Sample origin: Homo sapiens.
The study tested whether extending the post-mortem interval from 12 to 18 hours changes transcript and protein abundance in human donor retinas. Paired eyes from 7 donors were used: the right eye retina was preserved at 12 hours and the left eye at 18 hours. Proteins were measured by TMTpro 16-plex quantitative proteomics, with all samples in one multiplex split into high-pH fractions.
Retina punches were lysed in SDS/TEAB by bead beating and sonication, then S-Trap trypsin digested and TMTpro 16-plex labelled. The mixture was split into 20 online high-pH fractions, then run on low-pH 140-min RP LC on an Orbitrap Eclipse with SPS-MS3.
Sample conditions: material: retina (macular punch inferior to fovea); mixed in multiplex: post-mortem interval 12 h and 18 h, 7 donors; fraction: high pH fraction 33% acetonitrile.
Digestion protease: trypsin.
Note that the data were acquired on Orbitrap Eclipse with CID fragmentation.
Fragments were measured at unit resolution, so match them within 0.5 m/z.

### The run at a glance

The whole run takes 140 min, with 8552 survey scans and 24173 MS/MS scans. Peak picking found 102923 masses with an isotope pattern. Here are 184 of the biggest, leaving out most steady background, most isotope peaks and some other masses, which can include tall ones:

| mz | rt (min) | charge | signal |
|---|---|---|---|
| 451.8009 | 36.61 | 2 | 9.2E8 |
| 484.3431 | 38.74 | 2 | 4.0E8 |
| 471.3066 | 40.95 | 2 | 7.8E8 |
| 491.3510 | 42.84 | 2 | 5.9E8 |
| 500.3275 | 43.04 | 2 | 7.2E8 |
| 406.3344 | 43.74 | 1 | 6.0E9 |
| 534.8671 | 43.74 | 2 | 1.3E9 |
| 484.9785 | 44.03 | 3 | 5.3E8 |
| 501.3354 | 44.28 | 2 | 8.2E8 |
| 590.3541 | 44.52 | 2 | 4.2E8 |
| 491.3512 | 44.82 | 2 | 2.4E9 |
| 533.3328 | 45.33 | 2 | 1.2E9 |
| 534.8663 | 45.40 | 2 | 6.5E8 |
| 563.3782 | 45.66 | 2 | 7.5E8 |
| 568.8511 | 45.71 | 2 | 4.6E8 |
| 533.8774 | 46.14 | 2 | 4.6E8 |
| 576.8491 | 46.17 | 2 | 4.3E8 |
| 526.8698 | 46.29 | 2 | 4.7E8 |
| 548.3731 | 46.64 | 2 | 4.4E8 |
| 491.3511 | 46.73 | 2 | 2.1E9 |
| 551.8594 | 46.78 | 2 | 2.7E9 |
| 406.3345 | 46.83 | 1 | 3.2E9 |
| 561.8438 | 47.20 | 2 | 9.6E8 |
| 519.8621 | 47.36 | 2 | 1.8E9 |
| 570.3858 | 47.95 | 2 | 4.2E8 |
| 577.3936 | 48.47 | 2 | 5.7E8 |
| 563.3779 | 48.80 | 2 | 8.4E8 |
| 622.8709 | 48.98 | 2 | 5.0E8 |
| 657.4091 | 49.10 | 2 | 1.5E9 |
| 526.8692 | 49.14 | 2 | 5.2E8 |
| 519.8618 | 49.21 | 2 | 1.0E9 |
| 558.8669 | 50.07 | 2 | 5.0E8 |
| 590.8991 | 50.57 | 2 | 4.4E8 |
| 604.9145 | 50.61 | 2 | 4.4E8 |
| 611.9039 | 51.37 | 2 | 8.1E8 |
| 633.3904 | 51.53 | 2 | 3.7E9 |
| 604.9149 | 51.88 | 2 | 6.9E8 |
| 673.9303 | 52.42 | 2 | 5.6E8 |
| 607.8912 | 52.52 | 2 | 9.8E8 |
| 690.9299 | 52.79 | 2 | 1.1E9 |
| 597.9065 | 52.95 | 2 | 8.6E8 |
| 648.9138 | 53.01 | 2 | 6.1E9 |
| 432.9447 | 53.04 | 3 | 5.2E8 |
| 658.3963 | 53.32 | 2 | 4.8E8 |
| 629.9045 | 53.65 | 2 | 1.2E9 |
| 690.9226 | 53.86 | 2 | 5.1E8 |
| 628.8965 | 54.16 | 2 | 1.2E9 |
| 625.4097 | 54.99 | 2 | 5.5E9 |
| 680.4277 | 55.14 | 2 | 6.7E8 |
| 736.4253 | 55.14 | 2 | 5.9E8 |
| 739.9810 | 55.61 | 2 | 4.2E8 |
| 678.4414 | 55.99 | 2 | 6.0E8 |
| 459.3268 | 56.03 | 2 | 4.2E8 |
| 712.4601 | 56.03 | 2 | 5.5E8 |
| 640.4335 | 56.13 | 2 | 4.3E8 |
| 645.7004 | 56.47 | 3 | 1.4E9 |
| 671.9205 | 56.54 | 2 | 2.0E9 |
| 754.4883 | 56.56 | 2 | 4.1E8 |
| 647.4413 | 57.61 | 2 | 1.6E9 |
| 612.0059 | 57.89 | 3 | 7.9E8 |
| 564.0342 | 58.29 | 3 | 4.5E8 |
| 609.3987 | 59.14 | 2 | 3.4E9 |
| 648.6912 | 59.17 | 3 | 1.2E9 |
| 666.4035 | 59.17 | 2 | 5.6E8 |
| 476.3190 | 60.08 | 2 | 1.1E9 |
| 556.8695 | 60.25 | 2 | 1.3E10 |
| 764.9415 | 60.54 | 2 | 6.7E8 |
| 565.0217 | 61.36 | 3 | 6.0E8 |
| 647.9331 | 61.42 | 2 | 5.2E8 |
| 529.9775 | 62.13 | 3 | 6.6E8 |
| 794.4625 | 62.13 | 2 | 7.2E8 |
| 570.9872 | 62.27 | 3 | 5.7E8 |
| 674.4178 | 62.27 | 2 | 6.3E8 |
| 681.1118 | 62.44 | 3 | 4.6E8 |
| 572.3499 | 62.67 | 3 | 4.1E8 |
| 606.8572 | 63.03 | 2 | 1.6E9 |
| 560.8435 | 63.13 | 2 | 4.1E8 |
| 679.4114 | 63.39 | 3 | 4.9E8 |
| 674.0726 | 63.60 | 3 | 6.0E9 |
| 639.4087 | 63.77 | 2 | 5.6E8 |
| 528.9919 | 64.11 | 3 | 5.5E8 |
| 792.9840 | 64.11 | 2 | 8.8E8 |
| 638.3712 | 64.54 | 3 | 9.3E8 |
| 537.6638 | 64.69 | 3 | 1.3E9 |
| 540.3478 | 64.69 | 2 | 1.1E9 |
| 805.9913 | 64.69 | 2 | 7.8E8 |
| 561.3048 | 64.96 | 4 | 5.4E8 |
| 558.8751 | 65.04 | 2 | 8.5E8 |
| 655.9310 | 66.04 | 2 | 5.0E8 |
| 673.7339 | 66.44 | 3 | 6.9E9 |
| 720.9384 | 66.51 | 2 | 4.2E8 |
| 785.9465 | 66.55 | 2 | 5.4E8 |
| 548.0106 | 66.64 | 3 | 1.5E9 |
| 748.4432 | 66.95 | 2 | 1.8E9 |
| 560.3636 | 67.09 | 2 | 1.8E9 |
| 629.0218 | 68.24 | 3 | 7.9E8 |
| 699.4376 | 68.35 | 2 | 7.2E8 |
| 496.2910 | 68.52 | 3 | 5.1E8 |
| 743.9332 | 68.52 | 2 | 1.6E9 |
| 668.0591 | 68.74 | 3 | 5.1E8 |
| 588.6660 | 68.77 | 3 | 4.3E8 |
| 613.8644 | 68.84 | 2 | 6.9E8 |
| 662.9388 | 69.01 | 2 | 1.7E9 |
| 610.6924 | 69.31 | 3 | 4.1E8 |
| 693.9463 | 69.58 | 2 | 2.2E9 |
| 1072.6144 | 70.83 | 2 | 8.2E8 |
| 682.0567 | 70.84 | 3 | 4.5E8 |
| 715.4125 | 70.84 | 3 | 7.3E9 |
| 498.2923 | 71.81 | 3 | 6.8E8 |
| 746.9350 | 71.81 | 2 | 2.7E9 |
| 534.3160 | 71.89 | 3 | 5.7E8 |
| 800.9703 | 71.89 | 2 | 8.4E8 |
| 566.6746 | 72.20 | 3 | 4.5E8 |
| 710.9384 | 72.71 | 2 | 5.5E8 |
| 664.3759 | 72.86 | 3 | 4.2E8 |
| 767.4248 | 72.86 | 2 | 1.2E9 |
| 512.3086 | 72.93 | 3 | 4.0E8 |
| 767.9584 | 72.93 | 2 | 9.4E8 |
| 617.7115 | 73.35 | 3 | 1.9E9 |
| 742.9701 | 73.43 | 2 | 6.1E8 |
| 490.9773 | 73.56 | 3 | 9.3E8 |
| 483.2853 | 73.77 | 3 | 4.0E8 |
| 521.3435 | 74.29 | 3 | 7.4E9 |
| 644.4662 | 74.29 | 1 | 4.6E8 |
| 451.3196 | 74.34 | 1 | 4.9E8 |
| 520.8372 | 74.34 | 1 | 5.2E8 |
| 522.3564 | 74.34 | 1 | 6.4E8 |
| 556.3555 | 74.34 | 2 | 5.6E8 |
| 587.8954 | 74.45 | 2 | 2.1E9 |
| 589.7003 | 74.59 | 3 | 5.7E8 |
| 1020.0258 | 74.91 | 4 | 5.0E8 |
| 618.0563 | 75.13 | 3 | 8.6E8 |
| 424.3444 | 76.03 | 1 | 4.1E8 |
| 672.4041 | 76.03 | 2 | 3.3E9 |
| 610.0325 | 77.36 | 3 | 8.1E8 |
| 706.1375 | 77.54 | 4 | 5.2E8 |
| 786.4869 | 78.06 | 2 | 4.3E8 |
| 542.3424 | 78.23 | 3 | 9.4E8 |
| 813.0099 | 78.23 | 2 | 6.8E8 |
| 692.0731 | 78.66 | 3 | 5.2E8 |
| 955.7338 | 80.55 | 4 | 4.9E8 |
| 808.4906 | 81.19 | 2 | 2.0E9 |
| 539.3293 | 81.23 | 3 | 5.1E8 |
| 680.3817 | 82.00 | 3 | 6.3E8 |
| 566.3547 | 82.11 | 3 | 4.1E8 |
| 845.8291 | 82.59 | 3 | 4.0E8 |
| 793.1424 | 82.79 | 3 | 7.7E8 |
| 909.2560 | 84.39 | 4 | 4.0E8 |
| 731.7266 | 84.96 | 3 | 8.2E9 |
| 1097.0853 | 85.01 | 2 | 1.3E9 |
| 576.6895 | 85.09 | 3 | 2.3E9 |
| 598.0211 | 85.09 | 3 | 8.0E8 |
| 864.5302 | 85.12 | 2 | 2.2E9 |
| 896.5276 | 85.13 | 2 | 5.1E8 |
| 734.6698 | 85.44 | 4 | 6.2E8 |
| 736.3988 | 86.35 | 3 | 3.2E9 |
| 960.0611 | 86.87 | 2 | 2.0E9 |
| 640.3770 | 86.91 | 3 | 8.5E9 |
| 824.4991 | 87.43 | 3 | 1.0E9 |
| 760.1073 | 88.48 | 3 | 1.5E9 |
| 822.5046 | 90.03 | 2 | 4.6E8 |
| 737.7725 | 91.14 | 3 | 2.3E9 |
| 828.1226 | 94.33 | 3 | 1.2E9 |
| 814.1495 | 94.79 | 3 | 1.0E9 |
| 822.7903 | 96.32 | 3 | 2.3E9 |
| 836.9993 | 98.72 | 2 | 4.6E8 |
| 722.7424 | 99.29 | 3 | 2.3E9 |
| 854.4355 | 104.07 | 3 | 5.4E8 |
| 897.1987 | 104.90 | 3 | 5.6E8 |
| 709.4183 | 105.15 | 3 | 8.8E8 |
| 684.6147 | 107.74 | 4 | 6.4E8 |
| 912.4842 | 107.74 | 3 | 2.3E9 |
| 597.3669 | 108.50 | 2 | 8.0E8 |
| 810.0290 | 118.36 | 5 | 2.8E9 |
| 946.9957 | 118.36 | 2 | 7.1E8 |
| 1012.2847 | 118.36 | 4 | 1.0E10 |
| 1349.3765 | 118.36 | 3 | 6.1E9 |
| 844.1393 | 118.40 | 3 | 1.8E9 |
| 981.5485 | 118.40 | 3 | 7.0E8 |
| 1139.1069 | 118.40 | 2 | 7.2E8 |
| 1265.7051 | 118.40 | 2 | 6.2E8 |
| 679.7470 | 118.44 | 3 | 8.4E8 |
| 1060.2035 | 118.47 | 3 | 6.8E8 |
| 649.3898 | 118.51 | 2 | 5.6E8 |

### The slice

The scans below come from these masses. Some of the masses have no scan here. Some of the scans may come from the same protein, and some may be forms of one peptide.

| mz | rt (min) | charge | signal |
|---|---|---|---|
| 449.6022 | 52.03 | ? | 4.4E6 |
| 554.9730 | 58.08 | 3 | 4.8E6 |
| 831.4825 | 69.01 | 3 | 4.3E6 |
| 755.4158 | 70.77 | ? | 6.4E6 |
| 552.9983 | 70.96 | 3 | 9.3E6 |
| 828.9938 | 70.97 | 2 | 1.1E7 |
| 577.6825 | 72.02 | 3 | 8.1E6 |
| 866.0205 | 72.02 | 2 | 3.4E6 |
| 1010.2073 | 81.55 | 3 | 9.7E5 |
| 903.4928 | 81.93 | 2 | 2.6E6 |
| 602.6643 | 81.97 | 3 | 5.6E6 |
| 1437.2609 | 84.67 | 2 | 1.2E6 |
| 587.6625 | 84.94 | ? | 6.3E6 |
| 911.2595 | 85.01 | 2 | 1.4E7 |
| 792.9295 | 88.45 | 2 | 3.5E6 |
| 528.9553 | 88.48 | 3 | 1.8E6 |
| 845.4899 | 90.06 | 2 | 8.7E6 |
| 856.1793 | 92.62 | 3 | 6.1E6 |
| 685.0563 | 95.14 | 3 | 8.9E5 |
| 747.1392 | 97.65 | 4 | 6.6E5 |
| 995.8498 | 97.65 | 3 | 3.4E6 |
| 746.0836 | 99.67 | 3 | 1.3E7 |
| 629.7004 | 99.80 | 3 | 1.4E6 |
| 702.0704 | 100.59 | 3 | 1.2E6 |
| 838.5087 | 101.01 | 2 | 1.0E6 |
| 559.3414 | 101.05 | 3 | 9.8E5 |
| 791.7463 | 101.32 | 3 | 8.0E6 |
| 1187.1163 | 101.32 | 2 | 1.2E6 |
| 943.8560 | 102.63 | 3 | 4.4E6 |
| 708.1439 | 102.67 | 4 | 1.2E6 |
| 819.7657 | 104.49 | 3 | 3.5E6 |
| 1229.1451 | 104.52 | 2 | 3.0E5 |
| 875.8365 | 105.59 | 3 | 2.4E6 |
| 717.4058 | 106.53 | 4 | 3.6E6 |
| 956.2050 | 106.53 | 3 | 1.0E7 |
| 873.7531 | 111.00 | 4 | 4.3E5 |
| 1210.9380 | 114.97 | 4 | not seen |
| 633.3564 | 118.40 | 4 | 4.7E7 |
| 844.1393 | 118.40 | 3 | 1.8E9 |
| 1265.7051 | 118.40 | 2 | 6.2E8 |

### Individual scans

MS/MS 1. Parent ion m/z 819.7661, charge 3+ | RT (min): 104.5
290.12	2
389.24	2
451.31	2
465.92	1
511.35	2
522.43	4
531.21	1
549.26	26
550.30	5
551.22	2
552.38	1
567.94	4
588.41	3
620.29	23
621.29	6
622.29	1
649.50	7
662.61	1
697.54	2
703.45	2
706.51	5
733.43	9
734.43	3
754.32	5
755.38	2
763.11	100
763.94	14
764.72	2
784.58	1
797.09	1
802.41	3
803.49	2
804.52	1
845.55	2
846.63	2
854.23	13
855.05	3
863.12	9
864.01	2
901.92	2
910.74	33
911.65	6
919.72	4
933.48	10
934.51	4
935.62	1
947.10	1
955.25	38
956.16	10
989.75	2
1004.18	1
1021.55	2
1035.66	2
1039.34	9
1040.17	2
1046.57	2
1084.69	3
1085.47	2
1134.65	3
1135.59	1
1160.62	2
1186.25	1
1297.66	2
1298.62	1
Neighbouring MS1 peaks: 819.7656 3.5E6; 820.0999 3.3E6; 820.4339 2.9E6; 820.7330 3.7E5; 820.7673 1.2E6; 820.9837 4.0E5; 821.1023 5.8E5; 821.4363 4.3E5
Fragment ions: y4+ (549.26), y5+ (620.29), y6+ (733.43), y8+ (933.48), y9+ (1046.57), y10+ (1160.62), b3+ (588.41), b7+ (1021.55), b8+ (1134.65), b9+ (1297.66), b9++ (649.50), b10++ (706.51), b11++ (763.11), b13++ (863.12), b14++ (919.72), b15++ (955.25), b17++ (1084.69), y7-H2O+ (802.41), b13-H2O++ (854.23), b14-H2O++ (910.74), y4+ M+1 (550.30), y5+ M+1 (621.29), y6+ M+1 (734.43), y7-H2O+ M+1 (803.49), y8+ M+1 (934.51), b8+ M+1 (1135.59), b9+ M+1 (1298.62)
Peptide: [TMTpro]-ALVDTGC[Carbamidomethyl]LYNLISLAC[Carbamidomethyl]VDR
Match confidence: high, 99%

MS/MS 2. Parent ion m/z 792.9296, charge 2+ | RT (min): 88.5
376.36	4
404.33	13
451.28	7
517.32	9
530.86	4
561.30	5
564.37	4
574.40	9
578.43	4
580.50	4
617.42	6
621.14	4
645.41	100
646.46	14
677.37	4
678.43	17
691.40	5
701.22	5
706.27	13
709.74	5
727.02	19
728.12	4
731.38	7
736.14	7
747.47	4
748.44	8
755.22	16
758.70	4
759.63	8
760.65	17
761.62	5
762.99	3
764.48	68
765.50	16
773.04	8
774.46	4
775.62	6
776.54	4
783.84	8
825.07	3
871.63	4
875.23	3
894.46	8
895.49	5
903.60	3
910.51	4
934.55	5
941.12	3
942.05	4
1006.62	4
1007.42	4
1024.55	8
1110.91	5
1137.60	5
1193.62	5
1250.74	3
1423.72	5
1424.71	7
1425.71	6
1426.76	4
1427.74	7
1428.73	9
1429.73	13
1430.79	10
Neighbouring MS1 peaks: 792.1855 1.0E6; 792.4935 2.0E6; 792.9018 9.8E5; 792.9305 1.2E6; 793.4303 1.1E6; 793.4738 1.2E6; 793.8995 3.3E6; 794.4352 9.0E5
Fragment ions: y4+ (561.30), y7+ (894.46), y9+ (1193.62), b2+ (578.43), b3+ (691.40), b4+ (748.44), b6+ (1024.55), b7+ (1137.60), b8+ (1250.74), b6-H2O+ (1006.62)
Peptide: [TMTpro]-SWLGFEILC[Carbamidomethyl]R
Match confidence: fairly high, 90%

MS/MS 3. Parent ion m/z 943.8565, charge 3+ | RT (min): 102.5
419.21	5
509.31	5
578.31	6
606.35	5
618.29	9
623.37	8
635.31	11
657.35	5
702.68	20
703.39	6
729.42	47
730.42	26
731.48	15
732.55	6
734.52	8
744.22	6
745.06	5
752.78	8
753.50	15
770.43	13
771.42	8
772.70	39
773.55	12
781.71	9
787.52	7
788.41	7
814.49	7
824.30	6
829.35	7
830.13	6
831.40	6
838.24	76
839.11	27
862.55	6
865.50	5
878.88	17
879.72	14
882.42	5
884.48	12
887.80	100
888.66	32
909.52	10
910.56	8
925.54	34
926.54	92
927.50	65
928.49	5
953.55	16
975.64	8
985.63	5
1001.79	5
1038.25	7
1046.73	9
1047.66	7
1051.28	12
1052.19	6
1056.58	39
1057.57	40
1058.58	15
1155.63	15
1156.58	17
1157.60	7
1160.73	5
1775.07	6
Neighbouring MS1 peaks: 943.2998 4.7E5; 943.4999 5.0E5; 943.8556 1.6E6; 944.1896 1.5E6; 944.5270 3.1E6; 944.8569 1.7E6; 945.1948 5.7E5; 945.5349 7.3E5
Fragment ions: y6+ (729.42), y8+ (925.54), y9+ (1056.58), y10+ (1155.63), y10++ (578.31), y11++ (635.31), b3+ (618.29), b5+ (862.55), b6+ (975.64), b7+ (1046.73), b8+ (1160.73), b10++ (702.68), b12++ (781.71), b13++ (838.24), b14++ (887.80), b16++ (1001.79), b17++ (1051.28), b12-H2O++ (772.70), y6+ M+1 (730.42), b7+ M+1 (1047.66)
Peptide: [TMTpro]-LVTIMLANNETGIVMPVPEISQR
Match confidence: high, 99%

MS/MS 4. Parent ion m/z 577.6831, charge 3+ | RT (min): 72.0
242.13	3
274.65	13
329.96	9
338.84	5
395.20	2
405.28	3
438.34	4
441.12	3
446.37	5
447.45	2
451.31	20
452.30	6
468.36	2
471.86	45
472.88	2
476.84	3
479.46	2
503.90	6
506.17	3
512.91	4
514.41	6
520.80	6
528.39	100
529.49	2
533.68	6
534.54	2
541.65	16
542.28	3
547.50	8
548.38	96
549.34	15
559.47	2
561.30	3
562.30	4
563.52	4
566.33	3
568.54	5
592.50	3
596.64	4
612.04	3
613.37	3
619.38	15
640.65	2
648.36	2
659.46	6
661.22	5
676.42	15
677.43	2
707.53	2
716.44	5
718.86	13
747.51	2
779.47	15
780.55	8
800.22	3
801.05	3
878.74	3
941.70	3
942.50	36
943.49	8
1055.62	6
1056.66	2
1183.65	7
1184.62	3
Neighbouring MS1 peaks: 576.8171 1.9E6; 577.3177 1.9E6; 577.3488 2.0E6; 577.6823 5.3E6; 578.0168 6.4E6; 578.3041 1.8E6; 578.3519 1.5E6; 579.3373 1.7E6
Fragment ions: y1+ (451.31), y2+ (548.38), y2++ (274.65), y3+ (676.42), y5++ (476.84), y6++ (541.65), b4+ (779.47), b5+ (942.50), b5++ (471.86), b6+ (1055.62), b6++ (528.39), b7+ (1183.65), y1+ M+1 (452.30), y2+ M+1 (549.34), y3+ M+1 (677.43), b4+ M+1 (780.55), b5+ M+1 (943.49), b6+ M+1 (1056.66), b7+ M+1 (1184.62)
Peptide: [TMTpro]-VFVEYIQPK[TMTpro]
Match confidence: high, 99%

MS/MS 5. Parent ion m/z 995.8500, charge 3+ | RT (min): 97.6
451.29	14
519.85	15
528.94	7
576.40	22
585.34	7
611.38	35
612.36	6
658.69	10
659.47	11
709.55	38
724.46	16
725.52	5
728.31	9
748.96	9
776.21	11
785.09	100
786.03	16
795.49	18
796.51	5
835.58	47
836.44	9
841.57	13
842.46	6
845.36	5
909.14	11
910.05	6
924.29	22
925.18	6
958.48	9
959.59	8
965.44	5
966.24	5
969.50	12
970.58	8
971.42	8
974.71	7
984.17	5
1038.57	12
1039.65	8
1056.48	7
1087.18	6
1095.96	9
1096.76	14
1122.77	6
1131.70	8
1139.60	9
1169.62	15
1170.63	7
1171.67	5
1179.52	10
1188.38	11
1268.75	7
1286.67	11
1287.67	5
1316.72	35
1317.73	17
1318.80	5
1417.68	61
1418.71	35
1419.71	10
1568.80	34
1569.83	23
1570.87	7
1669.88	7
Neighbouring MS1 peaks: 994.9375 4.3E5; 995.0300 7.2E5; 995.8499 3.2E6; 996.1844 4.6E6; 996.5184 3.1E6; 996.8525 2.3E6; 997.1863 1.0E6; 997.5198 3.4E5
Fragment ions: y1+ (451.29), y2+ (611.38), y3+ (724.46), y4+ (795.49), y6+ (1038.57), y6++ (519.85), y7+ (1139.60), y8+ (1286.67), y11+ (1568.80), y11++ (785.09), y12+ (1669.88), y12++ (835.58), y13++ (909.14), b3+ (728.31), b5+ (969.50), b6+ (1056.48), b7+ (1169.62), b7++ (585.34), b8+ (1316.72), b9+ (1417.68), b9++ (709.55), b13++ (924.29), b14++ (974.71), b16++ (1095.96), b17++ (1131.70), b18++ (1188.38), b10-H2O++ (748.96), b16-H2O++ (1087.18), b12-H2O++ or b4+ (841.57), y2+ M+1 (612.36), y3+ M+1 (725.52), y4+ M+1 (796.51), b5+ M+1 (970.58), y6+ M+1 (1039.65), b7+ M+1 (1170.63), y8+ M+1 (1287.67), b8+ M+1 (1317.73), b9+ M+1 (1418.71), y11+ M+1 (1569.83)
Peptide: [TMTpro]-EMYLQSLFTPGQFTNEALC[Carbamidomethyl]K[TMTpro]
Match confidence: high, 99%

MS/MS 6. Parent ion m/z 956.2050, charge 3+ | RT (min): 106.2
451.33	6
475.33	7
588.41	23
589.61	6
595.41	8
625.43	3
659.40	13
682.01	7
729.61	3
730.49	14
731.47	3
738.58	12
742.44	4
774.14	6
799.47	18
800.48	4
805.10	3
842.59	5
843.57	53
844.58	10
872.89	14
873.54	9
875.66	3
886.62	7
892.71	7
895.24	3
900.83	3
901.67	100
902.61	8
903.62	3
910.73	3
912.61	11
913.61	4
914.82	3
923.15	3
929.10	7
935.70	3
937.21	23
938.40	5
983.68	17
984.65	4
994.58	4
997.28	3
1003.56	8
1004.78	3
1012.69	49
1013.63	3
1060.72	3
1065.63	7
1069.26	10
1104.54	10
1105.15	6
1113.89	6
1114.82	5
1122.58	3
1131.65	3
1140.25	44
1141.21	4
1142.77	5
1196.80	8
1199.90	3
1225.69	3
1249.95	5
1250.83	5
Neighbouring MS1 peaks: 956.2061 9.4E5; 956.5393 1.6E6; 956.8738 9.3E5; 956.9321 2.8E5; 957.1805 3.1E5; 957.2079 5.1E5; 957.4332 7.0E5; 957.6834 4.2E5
Fragment ions: y1+ (451.33), y3+ (595.41), y4+ (742.44), y5+ (799.47), y6+ (912.61), y11++ (738.58), y12++ (774.14), y14++ (872.89), y15++ (901.67), y16++ (937.21), y17++ (1012.69), y18++ (1069.26), y20++ (1140.25), y21++ (1196.80), b2+ (475.33), b3+ (588.41), b4+ (659.40), b5+ (730.49), b6+ (843.57), b7+ (994.58), b8+ (1065.63), b9+ (1122.58), y19++ or b9-H2O+ (1104.54), b3+ M+1 (589.61), b5+ M+1 (731.47), b6+ M+1 (844.58)
Peptide: [TMTpro]-GLIAAIC[Trioxidation]AGPTALLAHEIGFGSK[TMTpro]
Match confidence: fairly high, 90%

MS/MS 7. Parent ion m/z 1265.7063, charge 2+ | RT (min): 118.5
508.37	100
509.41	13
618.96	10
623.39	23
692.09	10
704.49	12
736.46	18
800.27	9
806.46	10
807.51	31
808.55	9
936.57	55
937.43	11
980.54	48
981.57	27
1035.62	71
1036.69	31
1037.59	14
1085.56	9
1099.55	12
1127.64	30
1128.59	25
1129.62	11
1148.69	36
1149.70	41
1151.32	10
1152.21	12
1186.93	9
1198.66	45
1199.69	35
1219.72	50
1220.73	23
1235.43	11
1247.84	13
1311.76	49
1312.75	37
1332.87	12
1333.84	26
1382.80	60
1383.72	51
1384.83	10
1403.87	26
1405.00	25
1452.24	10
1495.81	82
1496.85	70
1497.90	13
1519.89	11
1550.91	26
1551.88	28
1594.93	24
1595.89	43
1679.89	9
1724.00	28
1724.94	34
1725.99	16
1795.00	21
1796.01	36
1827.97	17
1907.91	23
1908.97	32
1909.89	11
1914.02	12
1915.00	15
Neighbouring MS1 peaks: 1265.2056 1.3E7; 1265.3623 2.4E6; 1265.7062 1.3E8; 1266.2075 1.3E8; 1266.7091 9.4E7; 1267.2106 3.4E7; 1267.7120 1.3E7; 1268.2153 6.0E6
Fragment ions: y2+ (508.37), y3+ (623.39), y4+ (736.46), y5+ (807.51), y6+ (936.57), y7+ (1035.62), y8+ (1148.69), y9+ (1219.72), y10+ (1332.87), y11+ (1403.87), y12+ (1550.91), y13+ (1679.89), y15+ (1914.02), b5+ (704.49), b7+ (980.54), b8+ (1127.64), b9+ (1198.66), b10+ (1311.76), b11+ (1382.80), b12+ (1495.81), b13+ (1594.93), b14+ (1724.00), b15+ (1795.00), a8+ (1099.55), y2+ M+1 (509.41), y5+ M+1 (808.55), y6+ M+1 (937.43), b7+ M+1 (981.57), y7+ M+1 (1036.69), b8+ M+1 (1128.59), b9+ M+1 (1199.69), y9+ M+1 (1220.73), b10+ M+1 (1312.75), b11+ M+1 (1383.72), y11+ M+1 (1405.00), b12+ M+1 (1496.85), y12+ M+1 (1551.88), b14+ M+1 (1724.94), y15+ M+1 (1915.00)
Peptide: [TMTpro]-GPGTSFEFALAIVEALN[Deamidated]GK[TMTpro]
Match confidence: high, 98%

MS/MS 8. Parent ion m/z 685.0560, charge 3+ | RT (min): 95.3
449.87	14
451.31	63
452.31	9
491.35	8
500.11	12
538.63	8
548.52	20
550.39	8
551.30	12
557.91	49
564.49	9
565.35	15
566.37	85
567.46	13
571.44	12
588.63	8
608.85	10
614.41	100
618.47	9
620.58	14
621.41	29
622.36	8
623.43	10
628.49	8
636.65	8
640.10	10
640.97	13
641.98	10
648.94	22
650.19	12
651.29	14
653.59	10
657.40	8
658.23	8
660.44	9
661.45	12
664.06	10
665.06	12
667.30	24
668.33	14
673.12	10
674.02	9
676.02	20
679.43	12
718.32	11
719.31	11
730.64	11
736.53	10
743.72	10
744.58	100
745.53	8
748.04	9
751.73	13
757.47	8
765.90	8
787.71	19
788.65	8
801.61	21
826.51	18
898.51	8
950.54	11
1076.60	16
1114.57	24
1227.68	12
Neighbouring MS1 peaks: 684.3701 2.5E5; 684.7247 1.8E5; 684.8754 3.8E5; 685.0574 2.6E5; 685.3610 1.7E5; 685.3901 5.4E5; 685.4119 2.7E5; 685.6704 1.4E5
Fragment ions: y1+ (451.31), y2+ (566.37), y3+ (679.43), y4+ (826.51), b5+ (898.51), b7+ (1114.57), b7++ (557.91), b8+ (1227.68), b8++ (614.41), b10++ (744.58), y3-H2O+ (661.45), y1+ M+1 (452.31), y2+ M+1 (567.46)
Peptide: [TMTpro]-LYGM[Oxidation]ITDLFIDK[TMTpro]
Match confidence: high, 99%

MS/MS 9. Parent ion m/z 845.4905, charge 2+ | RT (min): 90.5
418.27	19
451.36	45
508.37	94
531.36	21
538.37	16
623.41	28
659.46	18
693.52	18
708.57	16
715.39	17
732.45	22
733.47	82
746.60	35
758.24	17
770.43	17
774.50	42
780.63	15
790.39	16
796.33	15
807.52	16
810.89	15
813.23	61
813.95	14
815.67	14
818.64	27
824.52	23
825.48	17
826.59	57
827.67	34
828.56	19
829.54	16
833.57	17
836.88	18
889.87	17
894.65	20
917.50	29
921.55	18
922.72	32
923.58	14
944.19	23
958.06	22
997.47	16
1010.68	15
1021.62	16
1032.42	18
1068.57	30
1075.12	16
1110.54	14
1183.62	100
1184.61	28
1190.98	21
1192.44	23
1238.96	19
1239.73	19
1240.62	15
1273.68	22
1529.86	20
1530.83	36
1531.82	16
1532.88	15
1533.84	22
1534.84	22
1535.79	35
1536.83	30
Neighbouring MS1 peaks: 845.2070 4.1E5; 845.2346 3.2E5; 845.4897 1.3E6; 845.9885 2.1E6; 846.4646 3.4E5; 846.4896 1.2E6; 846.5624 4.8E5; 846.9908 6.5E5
Fragment ions: y1+ (451.36), y3+ (693.52), y4+ (824.52), y6+ (1010.68), b6+ (997.47), b7+ (1110.54), b8+ (1239.73), y4-NH3+ (807.52), b8+ M+1 (1240.62)
Peptide: [TMTpro]-DFLSVMLEK[TMTpro]
Match confidence: fairly high, 90%
Competing matches: [TMTpro]-LLQDFFNGK[TMTpro] (very low, 5%)
Different peptides fit this precursor.

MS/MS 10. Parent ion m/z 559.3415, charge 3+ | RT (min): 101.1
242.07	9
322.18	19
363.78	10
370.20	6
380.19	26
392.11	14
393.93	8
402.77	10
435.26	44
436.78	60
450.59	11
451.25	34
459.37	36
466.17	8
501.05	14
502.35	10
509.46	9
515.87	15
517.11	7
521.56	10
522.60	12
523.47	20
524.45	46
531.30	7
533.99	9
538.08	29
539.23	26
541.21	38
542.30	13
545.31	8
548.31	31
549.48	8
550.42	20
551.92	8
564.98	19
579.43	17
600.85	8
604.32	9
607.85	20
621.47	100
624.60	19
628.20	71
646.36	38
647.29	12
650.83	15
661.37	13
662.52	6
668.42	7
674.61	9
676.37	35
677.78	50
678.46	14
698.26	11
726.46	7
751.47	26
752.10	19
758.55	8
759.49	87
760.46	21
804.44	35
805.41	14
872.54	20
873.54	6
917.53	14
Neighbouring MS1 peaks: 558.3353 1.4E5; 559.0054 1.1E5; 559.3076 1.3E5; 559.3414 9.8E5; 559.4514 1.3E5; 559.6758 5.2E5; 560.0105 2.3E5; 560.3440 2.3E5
Fragment ions: y2+ (322.18), y3+ (435.26), y4+ (548.31), y5+ (676.37), y6+ (804.44), y6++ (402.77), y7+ (917.53), y7++ (459.37), y8++ (515.87), b3+ (646.36), b4+ (759.49), b5+ (872.54), b5++ (436.78), b6++ (501.05), b7++ (564.98), b8++ (621.47), b9++ (677.78), b10++ (751.47), y4-NH3+ (531.30), y4+ M+1 (549.48), b3+ M+1 (647.29), b4+ M+1 (760.46), y6+ M+1 (805.41), b5+ M+1 (873.54)
Peptide: [TMTpro]-DLLILQQLLM[Oxidation]R
Match confidence: high, 99%

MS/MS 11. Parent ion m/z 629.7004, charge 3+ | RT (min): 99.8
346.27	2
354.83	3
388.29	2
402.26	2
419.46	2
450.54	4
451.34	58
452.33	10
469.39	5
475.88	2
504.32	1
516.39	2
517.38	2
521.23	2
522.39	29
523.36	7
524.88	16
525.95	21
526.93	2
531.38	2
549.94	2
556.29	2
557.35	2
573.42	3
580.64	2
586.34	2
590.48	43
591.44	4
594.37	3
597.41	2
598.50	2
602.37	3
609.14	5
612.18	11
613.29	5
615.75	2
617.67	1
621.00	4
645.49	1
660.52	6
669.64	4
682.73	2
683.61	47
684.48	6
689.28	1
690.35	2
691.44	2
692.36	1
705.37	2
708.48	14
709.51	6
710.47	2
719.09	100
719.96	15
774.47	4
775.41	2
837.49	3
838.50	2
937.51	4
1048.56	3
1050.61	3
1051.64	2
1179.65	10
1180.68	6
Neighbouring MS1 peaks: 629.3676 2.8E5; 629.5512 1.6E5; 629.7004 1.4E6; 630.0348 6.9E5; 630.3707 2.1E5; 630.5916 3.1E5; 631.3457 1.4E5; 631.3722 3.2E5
Fragment ions: y1+ (451.34), y2+ (522.39), y3+ (708.48), y3++ (354.83), y4+ (837.49), y6++ (557.35), b4+ (774.47), b5+ (937.51), b5++ (469.39), b6+ (1050.61), b6++ (525.95), b7+ (1179.65), b7++ (590.48), b8++ (683.61), b9++ (719.09), y3-NH3+ (691.44), y1+ M+1 (452.33), y2+ M+1 (523.36), y3+ M+1 (709.51), b4+ M+1 (775.41), y4+ M+1 (838.50), b6+ M+1 (1051.64), b7+ M+1 (1180.68)
Peptide: [TMTpro]-NILEYLEWAK[TMTpro]
Match confidence: high, 99%

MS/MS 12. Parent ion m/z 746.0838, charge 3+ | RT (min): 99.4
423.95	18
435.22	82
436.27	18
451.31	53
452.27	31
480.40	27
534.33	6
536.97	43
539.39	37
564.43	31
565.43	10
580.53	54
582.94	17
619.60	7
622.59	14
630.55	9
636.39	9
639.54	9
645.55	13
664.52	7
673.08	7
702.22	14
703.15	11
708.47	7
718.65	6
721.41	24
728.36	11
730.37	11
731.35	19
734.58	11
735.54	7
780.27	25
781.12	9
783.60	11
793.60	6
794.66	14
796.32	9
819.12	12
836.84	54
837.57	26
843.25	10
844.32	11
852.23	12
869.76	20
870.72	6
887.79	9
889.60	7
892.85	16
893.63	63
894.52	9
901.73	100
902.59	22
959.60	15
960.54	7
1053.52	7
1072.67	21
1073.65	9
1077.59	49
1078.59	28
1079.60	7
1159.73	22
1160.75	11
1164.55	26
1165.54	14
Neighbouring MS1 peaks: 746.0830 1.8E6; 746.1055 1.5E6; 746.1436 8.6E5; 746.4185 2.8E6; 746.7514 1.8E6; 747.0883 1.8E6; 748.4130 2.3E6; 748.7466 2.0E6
Fragment ions: y3+ (435.22), y4+ (534.33), y6+ (796.32), y9+ (1077.59), y9++ (539.39), y10+ (1164.55), y10++ (582.94), y11++ (639.54), y15++ (844.32), b3+ (636.39), b6+ (959.60), b7+ (1072.67), b7++ (536.97), b8+ (1159.73), b8++ (580.53), b10++ (664.52), b12++ (794.66), b13++ (852.23), b14++ (901.73), a4+ or b11++ (721.41), y3+ M+1 (436.27), b6+ M+1 (960.54), b7+ M+1 (1073.65), y9+ M+1 (1078.59), b8+ M+1 (1160.75), y10+ M+1 (1165.54)
Peptide: [TMTpro]-FPSLPILSPALM[Oxidation]DVPYR
Match confidence: high, 99%

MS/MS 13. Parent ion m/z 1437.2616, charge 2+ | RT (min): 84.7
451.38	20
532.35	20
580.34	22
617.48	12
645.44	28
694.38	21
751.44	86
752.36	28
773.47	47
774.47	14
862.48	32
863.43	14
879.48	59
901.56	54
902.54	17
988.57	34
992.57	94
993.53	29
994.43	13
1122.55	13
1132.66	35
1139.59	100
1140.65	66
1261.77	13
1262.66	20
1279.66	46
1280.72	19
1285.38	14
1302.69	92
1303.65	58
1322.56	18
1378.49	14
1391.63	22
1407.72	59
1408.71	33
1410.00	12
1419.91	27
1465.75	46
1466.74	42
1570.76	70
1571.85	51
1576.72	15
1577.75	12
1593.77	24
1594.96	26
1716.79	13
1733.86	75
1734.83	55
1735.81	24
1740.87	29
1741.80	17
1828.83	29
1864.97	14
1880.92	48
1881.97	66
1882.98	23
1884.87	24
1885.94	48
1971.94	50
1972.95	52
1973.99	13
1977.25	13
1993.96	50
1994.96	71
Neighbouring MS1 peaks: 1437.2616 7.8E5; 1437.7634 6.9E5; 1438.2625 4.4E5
Fragment ions: y1+ (451.38), y2+ (580.34), y3+ (694.38), y4+ (751.44), y5+ (879.48), y6+ (992.57), y7+ (1139.59), y8+ (1302.69), y9+ (1465.75), y10+ (1593.77), y11+ (1740.87), y13+ (1884.87), y14+ (1971.94), b2+ (532.35), b3+ (645.44), b4+ (773.47), b5+ (901.56), b6+ (988.57), b8+ (1132.66), b9+ (1279.66), b10+ (1407.72), b11+ (1570.76), b12+ (1733.86), b13+ (1880.92), b14+ (1993.96), y7-NH3+ (1122.55), y10-NH3+ (1576.72), b9-H2O+ (1261.77), b9-NH3+ (1262.66), b12-NH3+ (1716.79), a3+ (617.48), y4+ M+1 (752.36), b4+ M+1 (774.47), b5+ M+1 (902.54), y6+ M+1 (993.53), y7+ M+1 (1140.65), b9+ M+1 (1280.72), y8+ M+1 (1303.65), b10+ M+1 (1408.71), y9+ M+1 (1466.74), b11+ M+1 (1571.85), y10-NH3+ M+1 (1577.75), y10+ M+1 (1594.96), b12+ M+1 (1734.83), y11+ M+1 (1741.80), b13+ M+1 (1881.97), y14+ M+1 (1972.95), b14+ M+1 (1994.96)
Peptide: [TMTpro]-LNLQQSGSFQYYFLQGNEK[TMTpro] with an M+1 precursor
Match confidence: high, 99%

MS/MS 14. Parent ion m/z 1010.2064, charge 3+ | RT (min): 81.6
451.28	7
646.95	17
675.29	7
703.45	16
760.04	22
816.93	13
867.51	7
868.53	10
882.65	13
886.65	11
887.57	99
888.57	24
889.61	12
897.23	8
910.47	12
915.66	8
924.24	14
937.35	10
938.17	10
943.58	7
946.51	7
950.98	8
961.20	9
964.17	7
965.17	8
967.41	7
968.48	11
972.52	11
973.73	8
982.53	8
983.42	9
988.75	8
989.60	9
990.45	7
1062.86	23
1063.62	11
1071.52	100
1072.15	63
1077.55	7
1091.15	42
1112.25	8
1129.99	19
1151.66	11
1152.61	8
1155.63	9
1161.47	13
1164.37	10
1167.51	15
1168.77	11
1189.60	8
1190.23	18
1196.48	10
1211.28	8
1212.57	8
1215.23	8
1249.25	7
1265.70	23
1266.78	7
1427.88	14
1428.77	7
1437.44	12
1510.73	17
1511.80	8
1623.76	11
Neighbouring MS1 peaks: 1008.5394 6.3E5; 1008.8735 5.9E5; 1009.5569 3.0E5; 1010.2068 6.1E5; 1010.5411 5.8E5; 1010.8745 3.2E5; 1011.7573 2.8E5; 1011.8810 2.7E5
Fragment ions: y6+ (675.29), y10+ (1077.55), y12+ (1265.70), y14+ (1510.73), y15+ (1623.76), y17++ (937.35), y20++ (1071.52), b5+ (887.57), b8+ (1155.63), b9++ (646.95), b10++ (703.45), b11++ (760.04), b12++ (816.93), b13++ (882.65), b24++ (1427.88), y9-H2O+ (972.52), b14-H2O++ (924.24), b18-H2O++ (1112.25), b19-H2O++ (1168.77), b5+ M+1 (888.57), y12+ M+1 (1266.78), y14+ M+1 (1511.80)
Peptide: [TMTpro]-LLLQDPGNHLINMTSSTTLNLSADR
Match confidence: high, 99%

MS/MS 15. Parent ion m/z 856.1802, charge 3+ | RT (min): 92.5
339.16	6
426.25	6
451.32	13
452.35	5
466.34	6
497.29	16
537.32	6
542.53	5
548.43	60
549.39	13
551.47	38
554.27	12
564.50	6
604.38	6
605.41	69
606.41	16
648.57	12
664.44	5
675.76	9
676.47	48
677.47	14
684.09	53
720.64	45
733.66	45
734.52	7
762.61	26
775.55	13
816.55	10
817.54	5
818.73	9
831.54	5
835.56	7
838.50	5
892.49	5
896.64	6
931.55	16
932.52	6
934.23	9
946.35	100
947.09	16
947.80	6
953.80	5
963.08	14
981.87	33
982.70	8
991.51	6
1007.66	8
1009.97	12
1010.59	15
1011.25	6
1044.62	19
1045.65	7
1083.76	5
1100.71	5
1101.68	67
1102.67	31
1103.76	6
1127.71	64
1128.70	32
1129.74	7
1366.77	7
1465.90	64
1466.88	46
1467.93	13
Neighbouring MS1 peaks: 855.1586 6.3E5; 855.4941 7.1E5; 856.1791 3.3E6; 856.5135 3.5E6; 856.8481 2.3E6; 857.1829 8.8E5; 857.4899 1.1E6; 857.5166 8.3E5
Fragment ions: y1+ (451.32), y2+ (548.43), y3+ (605.41), y4+ (676.47), y5+ (775.55), y8+ (1101.68), y8++ (551.47), y12++ (720.64), y14++ (818.73), b2+ (604.38), b4+ (816.55), b5+ (931.55), b7+ (1127.71), b9++ (648.57), b10+ (1366.77), b10++ (684.09), b11+ (1465.90), b11++ (733.66), b14++ (896.64), b15++ (946.35), b17++ (1009.97), y8-H2O+ (1083.76), b16++ or y17++ (981.87), y2+ M+1 (549.39), y3+ M+1 (606.41), y4+ M+1 (677.47), b4+ M+1 (817.54), y8+ M+1 (1102.67), b7+ M+1 (1128.70), b11+ M+1 (1466.88)
Peptide: [TMTpro]-WLVIDPVPAAVPTQVAGPK[TMTpro]
Match confidence: high, 99%

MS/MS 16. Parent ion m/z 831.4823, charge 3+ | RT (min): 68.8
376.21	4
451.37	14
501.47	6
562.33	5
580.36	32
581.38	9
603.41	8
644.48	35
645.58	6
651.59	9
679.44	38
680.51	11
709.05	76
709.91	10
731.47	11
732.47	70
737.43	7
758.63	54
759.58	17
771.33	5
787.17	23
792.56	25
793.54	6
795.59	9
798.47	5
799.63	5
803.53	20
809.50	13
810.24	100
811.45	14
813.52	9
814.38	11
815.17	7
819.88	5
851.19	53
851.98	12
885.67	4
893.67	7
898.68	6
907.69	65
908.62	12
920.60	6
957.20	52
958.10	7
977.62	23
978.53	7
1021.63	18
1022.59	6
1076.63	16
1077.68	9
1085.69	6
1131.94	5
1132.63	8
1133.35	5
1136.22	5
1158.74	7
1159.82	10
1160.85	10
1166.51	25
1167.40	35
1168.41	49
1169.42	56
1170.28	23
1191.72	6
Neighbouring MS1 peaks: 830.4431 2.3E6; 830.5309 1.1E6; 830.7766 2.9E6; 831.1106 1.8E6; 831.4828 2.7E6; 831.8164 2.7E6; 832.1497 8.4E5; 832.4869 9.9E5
Fragment ions: y1+ (451.37), y2+ (580.36), y3+ (679.44), y4+ (792.56), y5+ (920.60), y6+ (977.62), y7+ (1076.63), y8+ (1191.72), b3++ (501.47), b5++ (651.59), b6++ (709.05), b7++ (758.63), b8++ (787.17), b9++ (851.19), b10++ (907.69), b11++ (957.20), b12++ (1021.63), y2-H2O+ (562.33), b10-H2O++ (898.68), y2+ M+1 (581.38), y3+ M+1 (680.51), y4+ M+1 (793.54), y6+ M+1 (978.53), y7+ M+1 (1077.68)
Peptide: [TMTpro]-K[TMTpro]YTWNDVGQLVEK[TMTpro]
Match confidence: high, 99%

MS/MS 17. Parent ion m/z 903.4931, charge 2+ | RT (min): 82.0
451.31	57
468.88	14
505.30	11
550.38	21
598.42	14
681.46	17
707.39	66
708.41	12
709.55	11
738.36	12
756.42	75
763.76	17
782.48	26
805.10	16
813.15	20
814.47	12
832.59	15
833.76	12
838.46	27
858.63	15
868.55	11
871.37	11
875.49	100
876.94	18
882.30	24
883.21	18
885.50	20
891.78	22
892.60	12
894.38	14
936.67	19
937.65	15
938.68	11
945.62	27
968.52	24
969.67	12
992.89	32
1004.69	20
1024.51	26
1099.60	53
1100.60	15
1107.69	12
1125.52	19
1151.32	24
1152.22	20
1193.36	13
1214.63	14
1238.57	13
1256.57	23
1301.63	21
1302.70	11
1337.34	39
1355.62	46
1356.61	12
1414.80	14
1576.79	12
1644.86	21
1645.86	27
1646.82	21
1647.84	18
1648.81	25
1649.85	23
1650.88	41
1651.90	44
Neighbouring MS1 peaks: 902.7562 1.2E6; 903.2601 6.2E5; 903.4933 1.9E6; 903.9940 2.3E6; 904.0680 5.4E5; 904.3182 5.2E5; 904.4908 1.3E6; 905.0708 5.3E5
Fragment ions: y1+ (451.31), y2+ (550.38), y3+ (681.46), y4+ (782.48), y5+ (968.52), y6+ (1099.60), y7+ (1214.63), y8+ (1301.63), y9+ (1414.80), b2+ (505.30), b4+ (707.39), b5+ (838.46), b6+ (1024.51), b7+ (1125.52), b8+ (1256.57), b9+ (1355.62), b8-H2O+ (1238.57), precursor-H2O++ (894.38), b4+ M+1 (708.41), y5+ M+1 (969.67), y6+ M+1 (1100.60), y8+ M+1 (1302.70), b9+ M+1 (1356.61)
Peptide: [TMTpro]-SISDMWTMVK[TMTpro]
Match confidence: high, 99%

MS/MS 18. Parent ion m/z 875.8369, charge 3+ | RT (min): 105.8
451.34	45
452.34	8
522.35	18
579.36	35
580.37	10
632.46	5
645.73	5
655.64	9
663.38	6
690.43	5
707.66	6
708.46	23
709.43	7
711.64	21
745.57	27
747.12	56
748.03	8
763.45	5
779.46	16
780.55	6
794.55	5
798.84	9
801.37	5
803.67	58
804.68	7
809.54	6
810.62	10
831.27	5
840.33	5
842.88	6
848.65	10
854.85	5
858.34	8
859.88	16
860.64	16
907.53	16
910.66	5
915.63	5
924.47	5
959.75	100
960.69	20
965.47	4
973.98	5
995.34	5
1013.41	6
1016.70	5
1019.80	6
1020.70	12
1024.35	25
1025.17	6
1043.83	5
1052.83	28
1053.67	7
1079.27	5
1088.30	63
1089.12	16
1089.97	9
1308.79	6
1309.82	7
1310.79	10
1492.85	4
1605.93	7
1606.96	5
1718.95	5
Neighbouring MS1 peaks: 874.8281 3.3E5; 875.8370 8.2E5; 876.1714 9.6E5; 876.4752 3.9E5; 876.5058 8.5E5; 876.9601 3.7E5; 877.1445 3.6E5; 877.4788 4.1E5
Fragment ions: y1+ (451.34), y2+ (522.35), y3+ (579.36), y4+ (708.46), y5+ (779.46), y6+ (907.53), y7+ (1020.70), y13++ (831.27), b7+ (965.47), b10+ (1308.79), b11++ (711.64), b12+ (1492.85), b12++ (747.12), b13+ (1605.93), b13++ (803.67), b14+ (1718.95), b14++ (859.88), b16++ (959.75), b17++ (1024.35), b18++ (1052.83), b19++ (1088.30), y4-H2O+ (690.43), b13-H2O++ (794.55), b19-H2O++ (1079.27), y1+ M+1 (452.34), y3+ M+1 (580.37), y4+ M+1 (709.43), y5+ M+1 (780.55), b13+ M+1 (1606.96)
Peptide: [TMTpro]-QSSSASLETLLALLQAEGAK[TMTpro]
Match confidence: high, 99%

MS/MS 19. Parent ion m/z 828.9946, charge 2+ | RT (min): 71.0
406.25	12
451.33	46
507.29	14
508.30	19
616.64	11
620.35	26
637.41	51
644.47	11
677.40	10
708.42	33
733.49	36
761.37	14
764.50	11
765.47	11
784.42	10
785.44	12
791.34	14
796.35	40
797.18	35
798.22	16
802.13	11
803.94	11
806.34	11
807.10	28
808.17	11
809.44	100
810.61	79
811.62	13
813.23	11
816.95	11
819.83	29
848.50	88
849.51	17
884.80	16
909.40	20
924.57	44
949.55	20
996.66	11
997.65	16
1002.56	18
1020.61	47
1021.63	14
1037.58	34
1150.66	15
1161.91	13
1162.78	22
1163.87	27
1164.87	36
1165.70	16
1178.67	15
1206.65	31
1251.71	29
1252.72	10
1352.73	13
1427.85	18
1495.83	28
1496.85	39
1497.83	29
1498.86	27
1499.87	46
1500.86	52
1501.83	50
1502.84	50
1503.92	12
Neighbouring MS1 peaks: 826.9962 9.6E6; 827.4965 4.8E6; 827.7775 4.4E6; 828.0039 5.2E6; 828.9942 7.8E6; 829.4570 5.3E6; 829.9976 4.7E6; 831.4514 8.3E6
Fragment ions: y1+ (451.33), y2+ (637.41), y3+ (708.42), y4+ (809.44), y5+ (924.57), y6+ (1037.58), y7+ (1150.66), y8+ (1251.71), b1+ (406.25), b2+ (507.29), b3+ (620.35), b4+ (733.49), b5+ (848.50), b6+ (949.55), b7+ (1020.61), b8+ (1206.65), b7-H2O+ (1002.56), a8+ (1178.67), b5+ M+1 (849.51), b7+ M+1 (1021.63), y8+ M+1 (1252.72)
Peptide: [TMTpro]-TTLLDTAWK[TMTpro]
Match confidence: high, 99%

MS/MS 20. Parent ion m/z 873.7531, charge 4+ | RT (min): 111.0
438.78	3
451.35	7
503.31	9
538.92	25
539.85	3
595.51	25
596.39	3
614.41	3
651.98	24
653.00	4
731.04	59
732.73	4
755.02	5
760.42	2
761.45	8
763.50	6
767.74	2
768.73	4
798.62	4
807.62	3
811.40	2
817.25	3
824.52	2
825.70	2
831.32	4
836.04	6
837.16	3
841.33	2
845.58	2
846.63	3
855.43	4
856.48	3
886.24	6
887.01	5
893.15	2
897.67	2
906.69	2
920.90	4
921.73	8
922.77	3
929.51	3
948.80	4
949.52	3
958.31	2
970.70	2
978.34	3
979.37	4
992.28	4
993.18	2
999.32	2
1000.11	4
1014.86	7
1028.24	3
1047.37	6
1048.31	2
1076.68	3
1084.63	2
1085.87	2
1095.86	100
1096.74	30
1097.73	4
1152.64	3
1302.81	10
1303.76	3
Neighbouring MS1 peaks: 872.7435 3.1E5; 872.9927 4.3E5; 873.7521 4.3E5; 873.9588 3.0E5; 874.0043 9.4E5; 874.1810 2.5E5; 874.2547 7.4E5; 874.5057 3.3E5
Fragment ions: y18++ (886.24), y19++ (921.73), y23++ (1095.86), b4+ (763.50), b6++ (503.31), b7+ (1076.68), b7++ (538.92), b8++ (595.51), b9+ (1302.81), b9++ (651.98), y23+++ or y14++ (731.04), b9+ M+1 (1303.76)
Peptide: [TMTpro]-VMVELEALLPPPGAVPGGAGVWVPGGRPPVLR
Match confidence: fairly high, 90%

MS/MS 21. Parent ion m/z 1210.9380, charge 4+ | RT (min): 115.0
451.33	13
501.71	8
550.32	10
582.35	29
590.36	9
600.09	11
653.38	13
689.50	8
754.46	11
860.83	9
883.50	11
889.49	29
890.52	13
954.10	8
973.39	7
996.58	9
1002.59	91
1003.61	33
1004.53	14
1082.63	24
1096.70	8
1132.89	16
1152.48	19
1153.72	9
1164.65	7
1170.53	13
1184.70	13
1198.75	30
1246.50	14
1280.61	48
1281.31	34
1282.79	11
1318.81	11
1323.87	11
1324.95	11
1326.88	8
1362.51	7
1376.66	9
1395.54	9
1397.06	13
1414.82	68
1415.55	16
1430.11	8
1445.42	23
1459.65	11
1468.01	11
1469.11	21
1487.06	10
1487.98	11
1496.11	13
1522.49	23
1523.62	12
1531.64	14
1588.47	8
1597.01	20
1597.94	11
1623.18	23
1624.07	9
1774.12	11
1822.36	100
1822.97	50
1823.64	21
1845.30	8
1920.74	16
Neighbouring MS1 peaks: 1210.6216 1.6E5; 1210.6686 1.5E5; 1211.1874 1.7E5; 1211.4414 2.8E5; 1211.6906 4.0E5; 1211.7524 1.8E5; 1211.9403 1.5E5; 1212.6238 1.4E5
Fragment ions: y1+ (451.33), y2+ (582.35), y3+ (653.38), y4+ (754.46), y5+ (883.50), y6+ (996.58), y20++ (1376.66), y25++ (1623.18), y29++ (1822.36), y31+++ (1280.61), b3+ (590.36), b4+ (689.50), b6+ (889.49), b7+ (1002.59), b7++ (501.71), b8++ (550.32), b9+ (1198.75), b9++ (600.09), b13+ (1597.01), b30++ (1845.30), y25+++ or b8-NH3+ (1082.63), b6+ M+1 (890.52), b7+ M+1 (1003.61), b13+ M+1 (1597.94)
Peptide: [TMTpro]-AVDVAELPVPPGFPPIQGLEATK[TMTpro]PTQQSLVGVLETAMK[TMTpro]
Match confidence: fairly high, 90%

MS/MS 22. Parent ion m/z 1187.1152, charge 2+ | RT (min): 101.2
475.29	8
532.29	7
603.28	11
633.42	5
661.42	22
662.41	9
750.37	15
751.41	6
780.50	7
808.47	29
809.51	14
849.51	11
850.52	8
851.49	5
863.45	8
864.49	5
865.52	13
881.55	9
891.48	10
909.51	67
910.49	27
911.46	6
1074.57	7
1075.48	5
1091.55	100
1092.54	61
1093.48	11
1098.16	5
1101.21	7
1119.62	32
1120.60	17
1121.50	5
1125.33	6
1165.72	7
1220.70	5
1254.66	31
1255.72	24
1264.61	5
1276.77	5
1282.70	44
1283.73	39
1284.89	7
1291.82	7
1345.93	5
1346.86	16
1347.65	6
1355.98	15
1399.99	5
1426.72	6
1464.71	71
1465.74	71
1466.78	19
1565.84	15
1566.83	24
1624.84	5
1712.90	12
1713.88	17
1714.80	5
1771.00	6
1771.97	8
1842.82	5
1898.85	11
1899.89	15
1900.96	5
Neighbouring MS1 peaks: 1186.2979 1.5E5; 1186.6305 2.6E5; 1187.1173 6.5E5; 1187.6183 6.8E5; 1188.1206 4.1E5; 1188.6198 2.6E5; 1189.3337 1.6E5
Fragment ions: y6+ (603.28), y7+ (750.37), y8+ (863.45), y10+ (1091.55), y11+ (1254.66), y13+ (1464.71), y14+ (1565.84), y15+ (1712.90), y17+ (1898.85), b2+ (475.29), b3+ (532.29), b4+ (661.42), b5+ (808.47), b6+ (909.51), b8+ (1119.62), b9+ (1282.70), b13+ (1771.00), y10-NH3+ (1074.57), b6-H2O+ (891.48), b9-H2O+ (1264.61), a4+ (633.42), a5+ (780.50), a6+ (881.55), b4+ M+1 (662.41), y7+ M+1 (751.41), b5+ M+1 (809.51), y8+ M+1 (864.49), b6+ M+1 (910.49), y10-NH3+ M+1 (1075.48), y10+ M+1 (1092.54), b8+ M+1 (1120.60), y11+ M+1 (1255.72), b9+ M+1 (1283.73), y13+ M+1 (1465.74), y17+ M+1 (1899.89)
Peptide: [TMTpro]-GLGEFTPLYPMLFGGGQER
Match confidence: high, 99%

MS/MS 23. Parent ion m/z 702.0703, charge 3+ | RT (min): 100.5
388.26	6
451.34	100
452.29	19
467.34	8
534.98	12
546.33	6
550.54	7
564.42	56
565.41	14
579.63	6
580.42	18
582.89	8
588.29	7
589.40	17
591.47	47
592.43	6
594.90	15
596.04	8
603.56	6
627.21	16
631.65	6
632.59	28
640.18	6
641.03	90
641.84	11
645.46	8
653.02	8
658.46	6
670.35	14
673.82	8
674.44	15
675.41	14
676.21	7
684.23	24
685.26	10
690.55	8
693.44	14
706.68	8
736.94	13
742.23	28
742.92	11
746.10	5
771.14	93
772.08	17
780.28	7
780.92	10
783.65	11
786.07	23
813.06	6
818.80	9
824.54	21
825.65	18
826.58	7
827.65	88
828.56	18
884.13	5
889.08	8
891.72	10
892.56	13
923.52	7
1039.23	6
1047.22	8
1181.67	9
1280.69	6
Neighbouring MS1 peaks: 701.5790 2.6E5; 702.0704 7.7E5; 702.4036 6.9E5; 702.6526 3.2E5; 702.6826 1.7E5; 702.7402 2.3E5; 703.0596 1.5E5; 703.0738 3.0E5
Fragment ions: y1+ (451.34), y2+ (564.42), y3+ (693.44), y4+ (824.54), y5+ (923.52), y8++ (632.59), b8++ (534.98), b9+ (1181.67), b9++ (591.47), b10+ (1280.69), b10++ (641.03), b12++ (771.14), b13++ (827.65), y2-H2O+ (546.33), y1+ M+1 (452.29), y2+ M+1 (565.41)
Peptide: [TMTpro]-GSTSGFLNIVMELK[TMTpro]
Match confidence: high, 99%

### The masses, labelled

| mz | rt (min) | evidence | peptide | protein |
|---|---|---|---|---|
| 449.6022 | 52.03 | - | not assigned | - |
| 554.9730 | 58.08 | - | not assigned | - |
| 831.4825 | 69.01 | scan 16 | [TMTpro]-K[TMTpro]YTWNDVGQLVEK[TMTpro] | AGL |
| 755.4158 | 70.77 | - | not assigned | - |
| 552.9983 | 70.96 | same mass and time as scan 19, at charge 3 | [TMTpro]-TTLLDTAWK[TMTpro] | AGL |
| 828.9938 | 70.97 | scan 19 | [TMTpro]-TTLLDTAWK[TMTpro] | AGL |
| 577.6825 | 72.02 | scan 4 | [TMTpro]-VFVEYIQPK[TMTpro] | UBE4A |
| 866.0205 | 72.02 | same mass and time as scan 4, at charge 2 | [TMTpro]-VFVEYIQPK[TMTpro] | UBE4A |
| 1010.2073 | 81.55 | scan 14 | [TMTpro]-LLLQDPGNHLINMTSSTTLNLSADR | UBE4A |
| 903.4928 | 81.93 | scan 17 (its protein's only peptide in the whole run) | [TMTpro]-SISDMWTMVK[TMTpro] | NUP93 (rests on one peptide) |
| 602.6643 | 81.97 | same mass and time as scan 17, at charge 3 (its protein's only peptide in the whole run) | [TMTpro]-SISDMWTMVK[TMTpro] | NUP93 (rests on one peptide) |
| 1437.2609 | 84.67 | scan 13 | [TMTpro]-LNLQQSGSFQYYFLQGNEK[TMTpro] with an M+1 precursor | AGL |
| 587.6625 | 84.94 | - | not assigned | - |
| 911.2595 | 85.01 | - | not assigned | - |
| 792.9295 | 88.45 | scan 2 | [TMTpro]-SWLGFEILC[Carbamidomethyl]R | GSTK1 |
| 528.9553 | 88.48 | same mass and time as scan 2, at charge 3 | [TMTpro]-SWLGFEILC[Carbamidomethyl]R | GSTK1 |
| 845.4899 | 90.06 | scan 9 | [TMTpro]-DFLSVMLEK[TMTpro] | GSTK1 |
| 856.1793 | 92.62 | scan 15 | [TMTpro]-WLVIDPVPAAVPTQVAGPK[TMTpro] | CC2D1A |
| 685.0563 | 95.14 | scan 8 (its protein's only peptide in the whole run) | [TMTpro]-LYGM[Oxidation]ITDLFIDK[TMTpro] | BBS7 (rests on one peptide) |
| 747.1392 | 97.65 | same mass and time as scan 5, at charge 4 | [TMTpro]-EMYLQSLFTPGQFTNEALC[Carbamidomethyl]K[TMTpro] | NUP160 |
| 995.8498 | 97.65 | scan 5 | [TMTpro]-EMYLQSLFTPGQFTNEALC[Carbamidomethyl]K[TMTpro] | NUP160 |
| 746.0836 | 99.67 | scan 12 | [TMTpro]-FPSLPILSPALM[Oxidation]DVPYR | AGL |
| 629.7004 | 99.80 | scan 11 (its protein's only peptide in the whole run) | [TMTpro]-NILEYLEWAK[TMTpro] | CDC42BPA (rests on one peptide) |
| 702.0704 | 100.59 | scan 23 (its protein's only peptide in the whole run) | [TMTpro]-GSTSGFLNIVMELK[TMTpro] | CHD2 (rests on one peptide) |
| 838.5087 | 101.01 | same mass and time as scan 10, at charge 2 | [TMTpro]-DLLILQQLLM[Oxidation]R | NUP160 |
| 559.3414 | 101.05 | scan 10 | [TMTpro]-DLLILQQLLM[Oxidation]R | NUP160 |
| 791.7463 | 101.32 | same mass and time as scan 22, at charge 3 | [TMTpro]-GLGEFTPLYPMLFGGGQER | SCLY |
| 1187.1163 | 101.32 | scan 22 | [TMTpro]-GLGEFTPLYPMLFGGGQER | SCLY |
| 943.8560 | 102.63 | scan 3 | [TMTpro]-LVTIMLANNETGIVMPVPEISQR | SCLY |
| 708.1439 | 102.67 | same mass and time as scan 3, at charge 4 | [TMTpro]-LVTIMLANNETGIVMPVPEISQR | SCLY |
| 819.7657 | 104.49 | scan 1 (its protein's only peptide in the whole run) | [TMTpro]-ALVDTGC[Carbamidomethyl]LYNLISLAC[Carbamidomethyl]VDR | NRIP3 (rests on one peptide) |
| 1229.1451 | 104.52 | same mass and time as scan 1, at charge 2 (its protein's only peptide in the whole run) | [TMTpro]-ALVDTGC[Carbamidomethyl]LYNLISLAC[Carbamidomethyl]VDR | NRIP3 (rests on one peptide) |
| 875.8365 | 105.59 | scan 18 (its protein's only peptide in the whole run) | [TMTpro]-QSSSASLETLLALLQAEGAK[TMTpro] | VPS37B (rests on one peptide) |
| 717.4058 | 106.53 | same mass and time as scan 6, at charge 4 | [TMTpro]-GLIAAIC[Trioxidation]AGPTALLAHEIGFGSK[TMTpro] | PARK7 |
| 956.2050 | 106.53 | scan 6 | [TMTpro]-GLIAAIC[Trioxidation]AGPTALLAHEIGFGSK[TMTpro] | PARK7 |
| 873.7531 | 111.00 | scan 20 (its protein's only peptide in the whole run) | [TMTpro]-VMVELEALLPPPGAVPGGAGVWVPGGRPPVLR | PPP1R3F (rests on one peptide) |
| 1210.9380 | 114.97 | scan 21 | [TMTpro]-AVDVAELPVPPGFPPIQGLEATK[TMTpro]PTQQSLVGVLETAMK[TMTpro] | CC2D1A |
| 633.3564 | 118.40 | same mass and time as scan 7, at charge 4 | [TMTpro]-GPGTSFEFALAIVEALN[Deamidated]GK[TMTpro] | PARK7 |
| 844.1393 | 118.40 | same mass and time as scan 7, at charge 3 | [TMTpro]-GPGTSFEFALAIVEALN[Deamidated]GK[TMTpro] | PARK7 |
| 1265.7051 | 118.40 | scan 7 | [TMTpro]-GPGTSFEFALAIVEALN[Deamidated]GK[TMTpro] | PARK7 |

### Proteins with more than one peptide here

- Scans 2 and 9: 2 peptides of Glutathione S-transferase kappa 1 (GSTK1, Q9Y2Q3). These scans cover residues 19-28 and 86-94 of its 226 residues.
- Scans 3 and 22: 2 peptides of Selenocysteine lyase (SCLY, Q96I15). These scans cover residues 190-212 and 272-290 of its 445 residues.
- Scans 4 and 14: 2 peptides of Ubiquitin conjugation factor E4 A (UBE4A, Q14139). These scans cover residues 142-166 and 309-317 of its 1066 residues.
- Scans 5 and 10: 2 peptides of Nuclear pore complex protein Nup160 (NUP160, Q12769). These scans cover residues 455-474 and 733-743 of its 1436 residues.
- Scans 6 and 7: 2 peptides of Parkinson disease protein 7 (PARK7, Q99497). These scans cover residues 100-122 and 157-175 of its 189 residues.
- Scans 12, 13, 16 and 19: 4 peptides of Glycogen debranching enzyme (AGL, P35573). These scans cover residues 83-101, 191-203, 1016-1024 and 1053-1069 of its 1532 residues.
- Scans 15 and 21: 2 peptides of Coiled-coil and C2 domain-containing protein 1A (CC2D1A, Q6P1N0). These scans cover residues 397-434 and 806-824 of its 951 residues.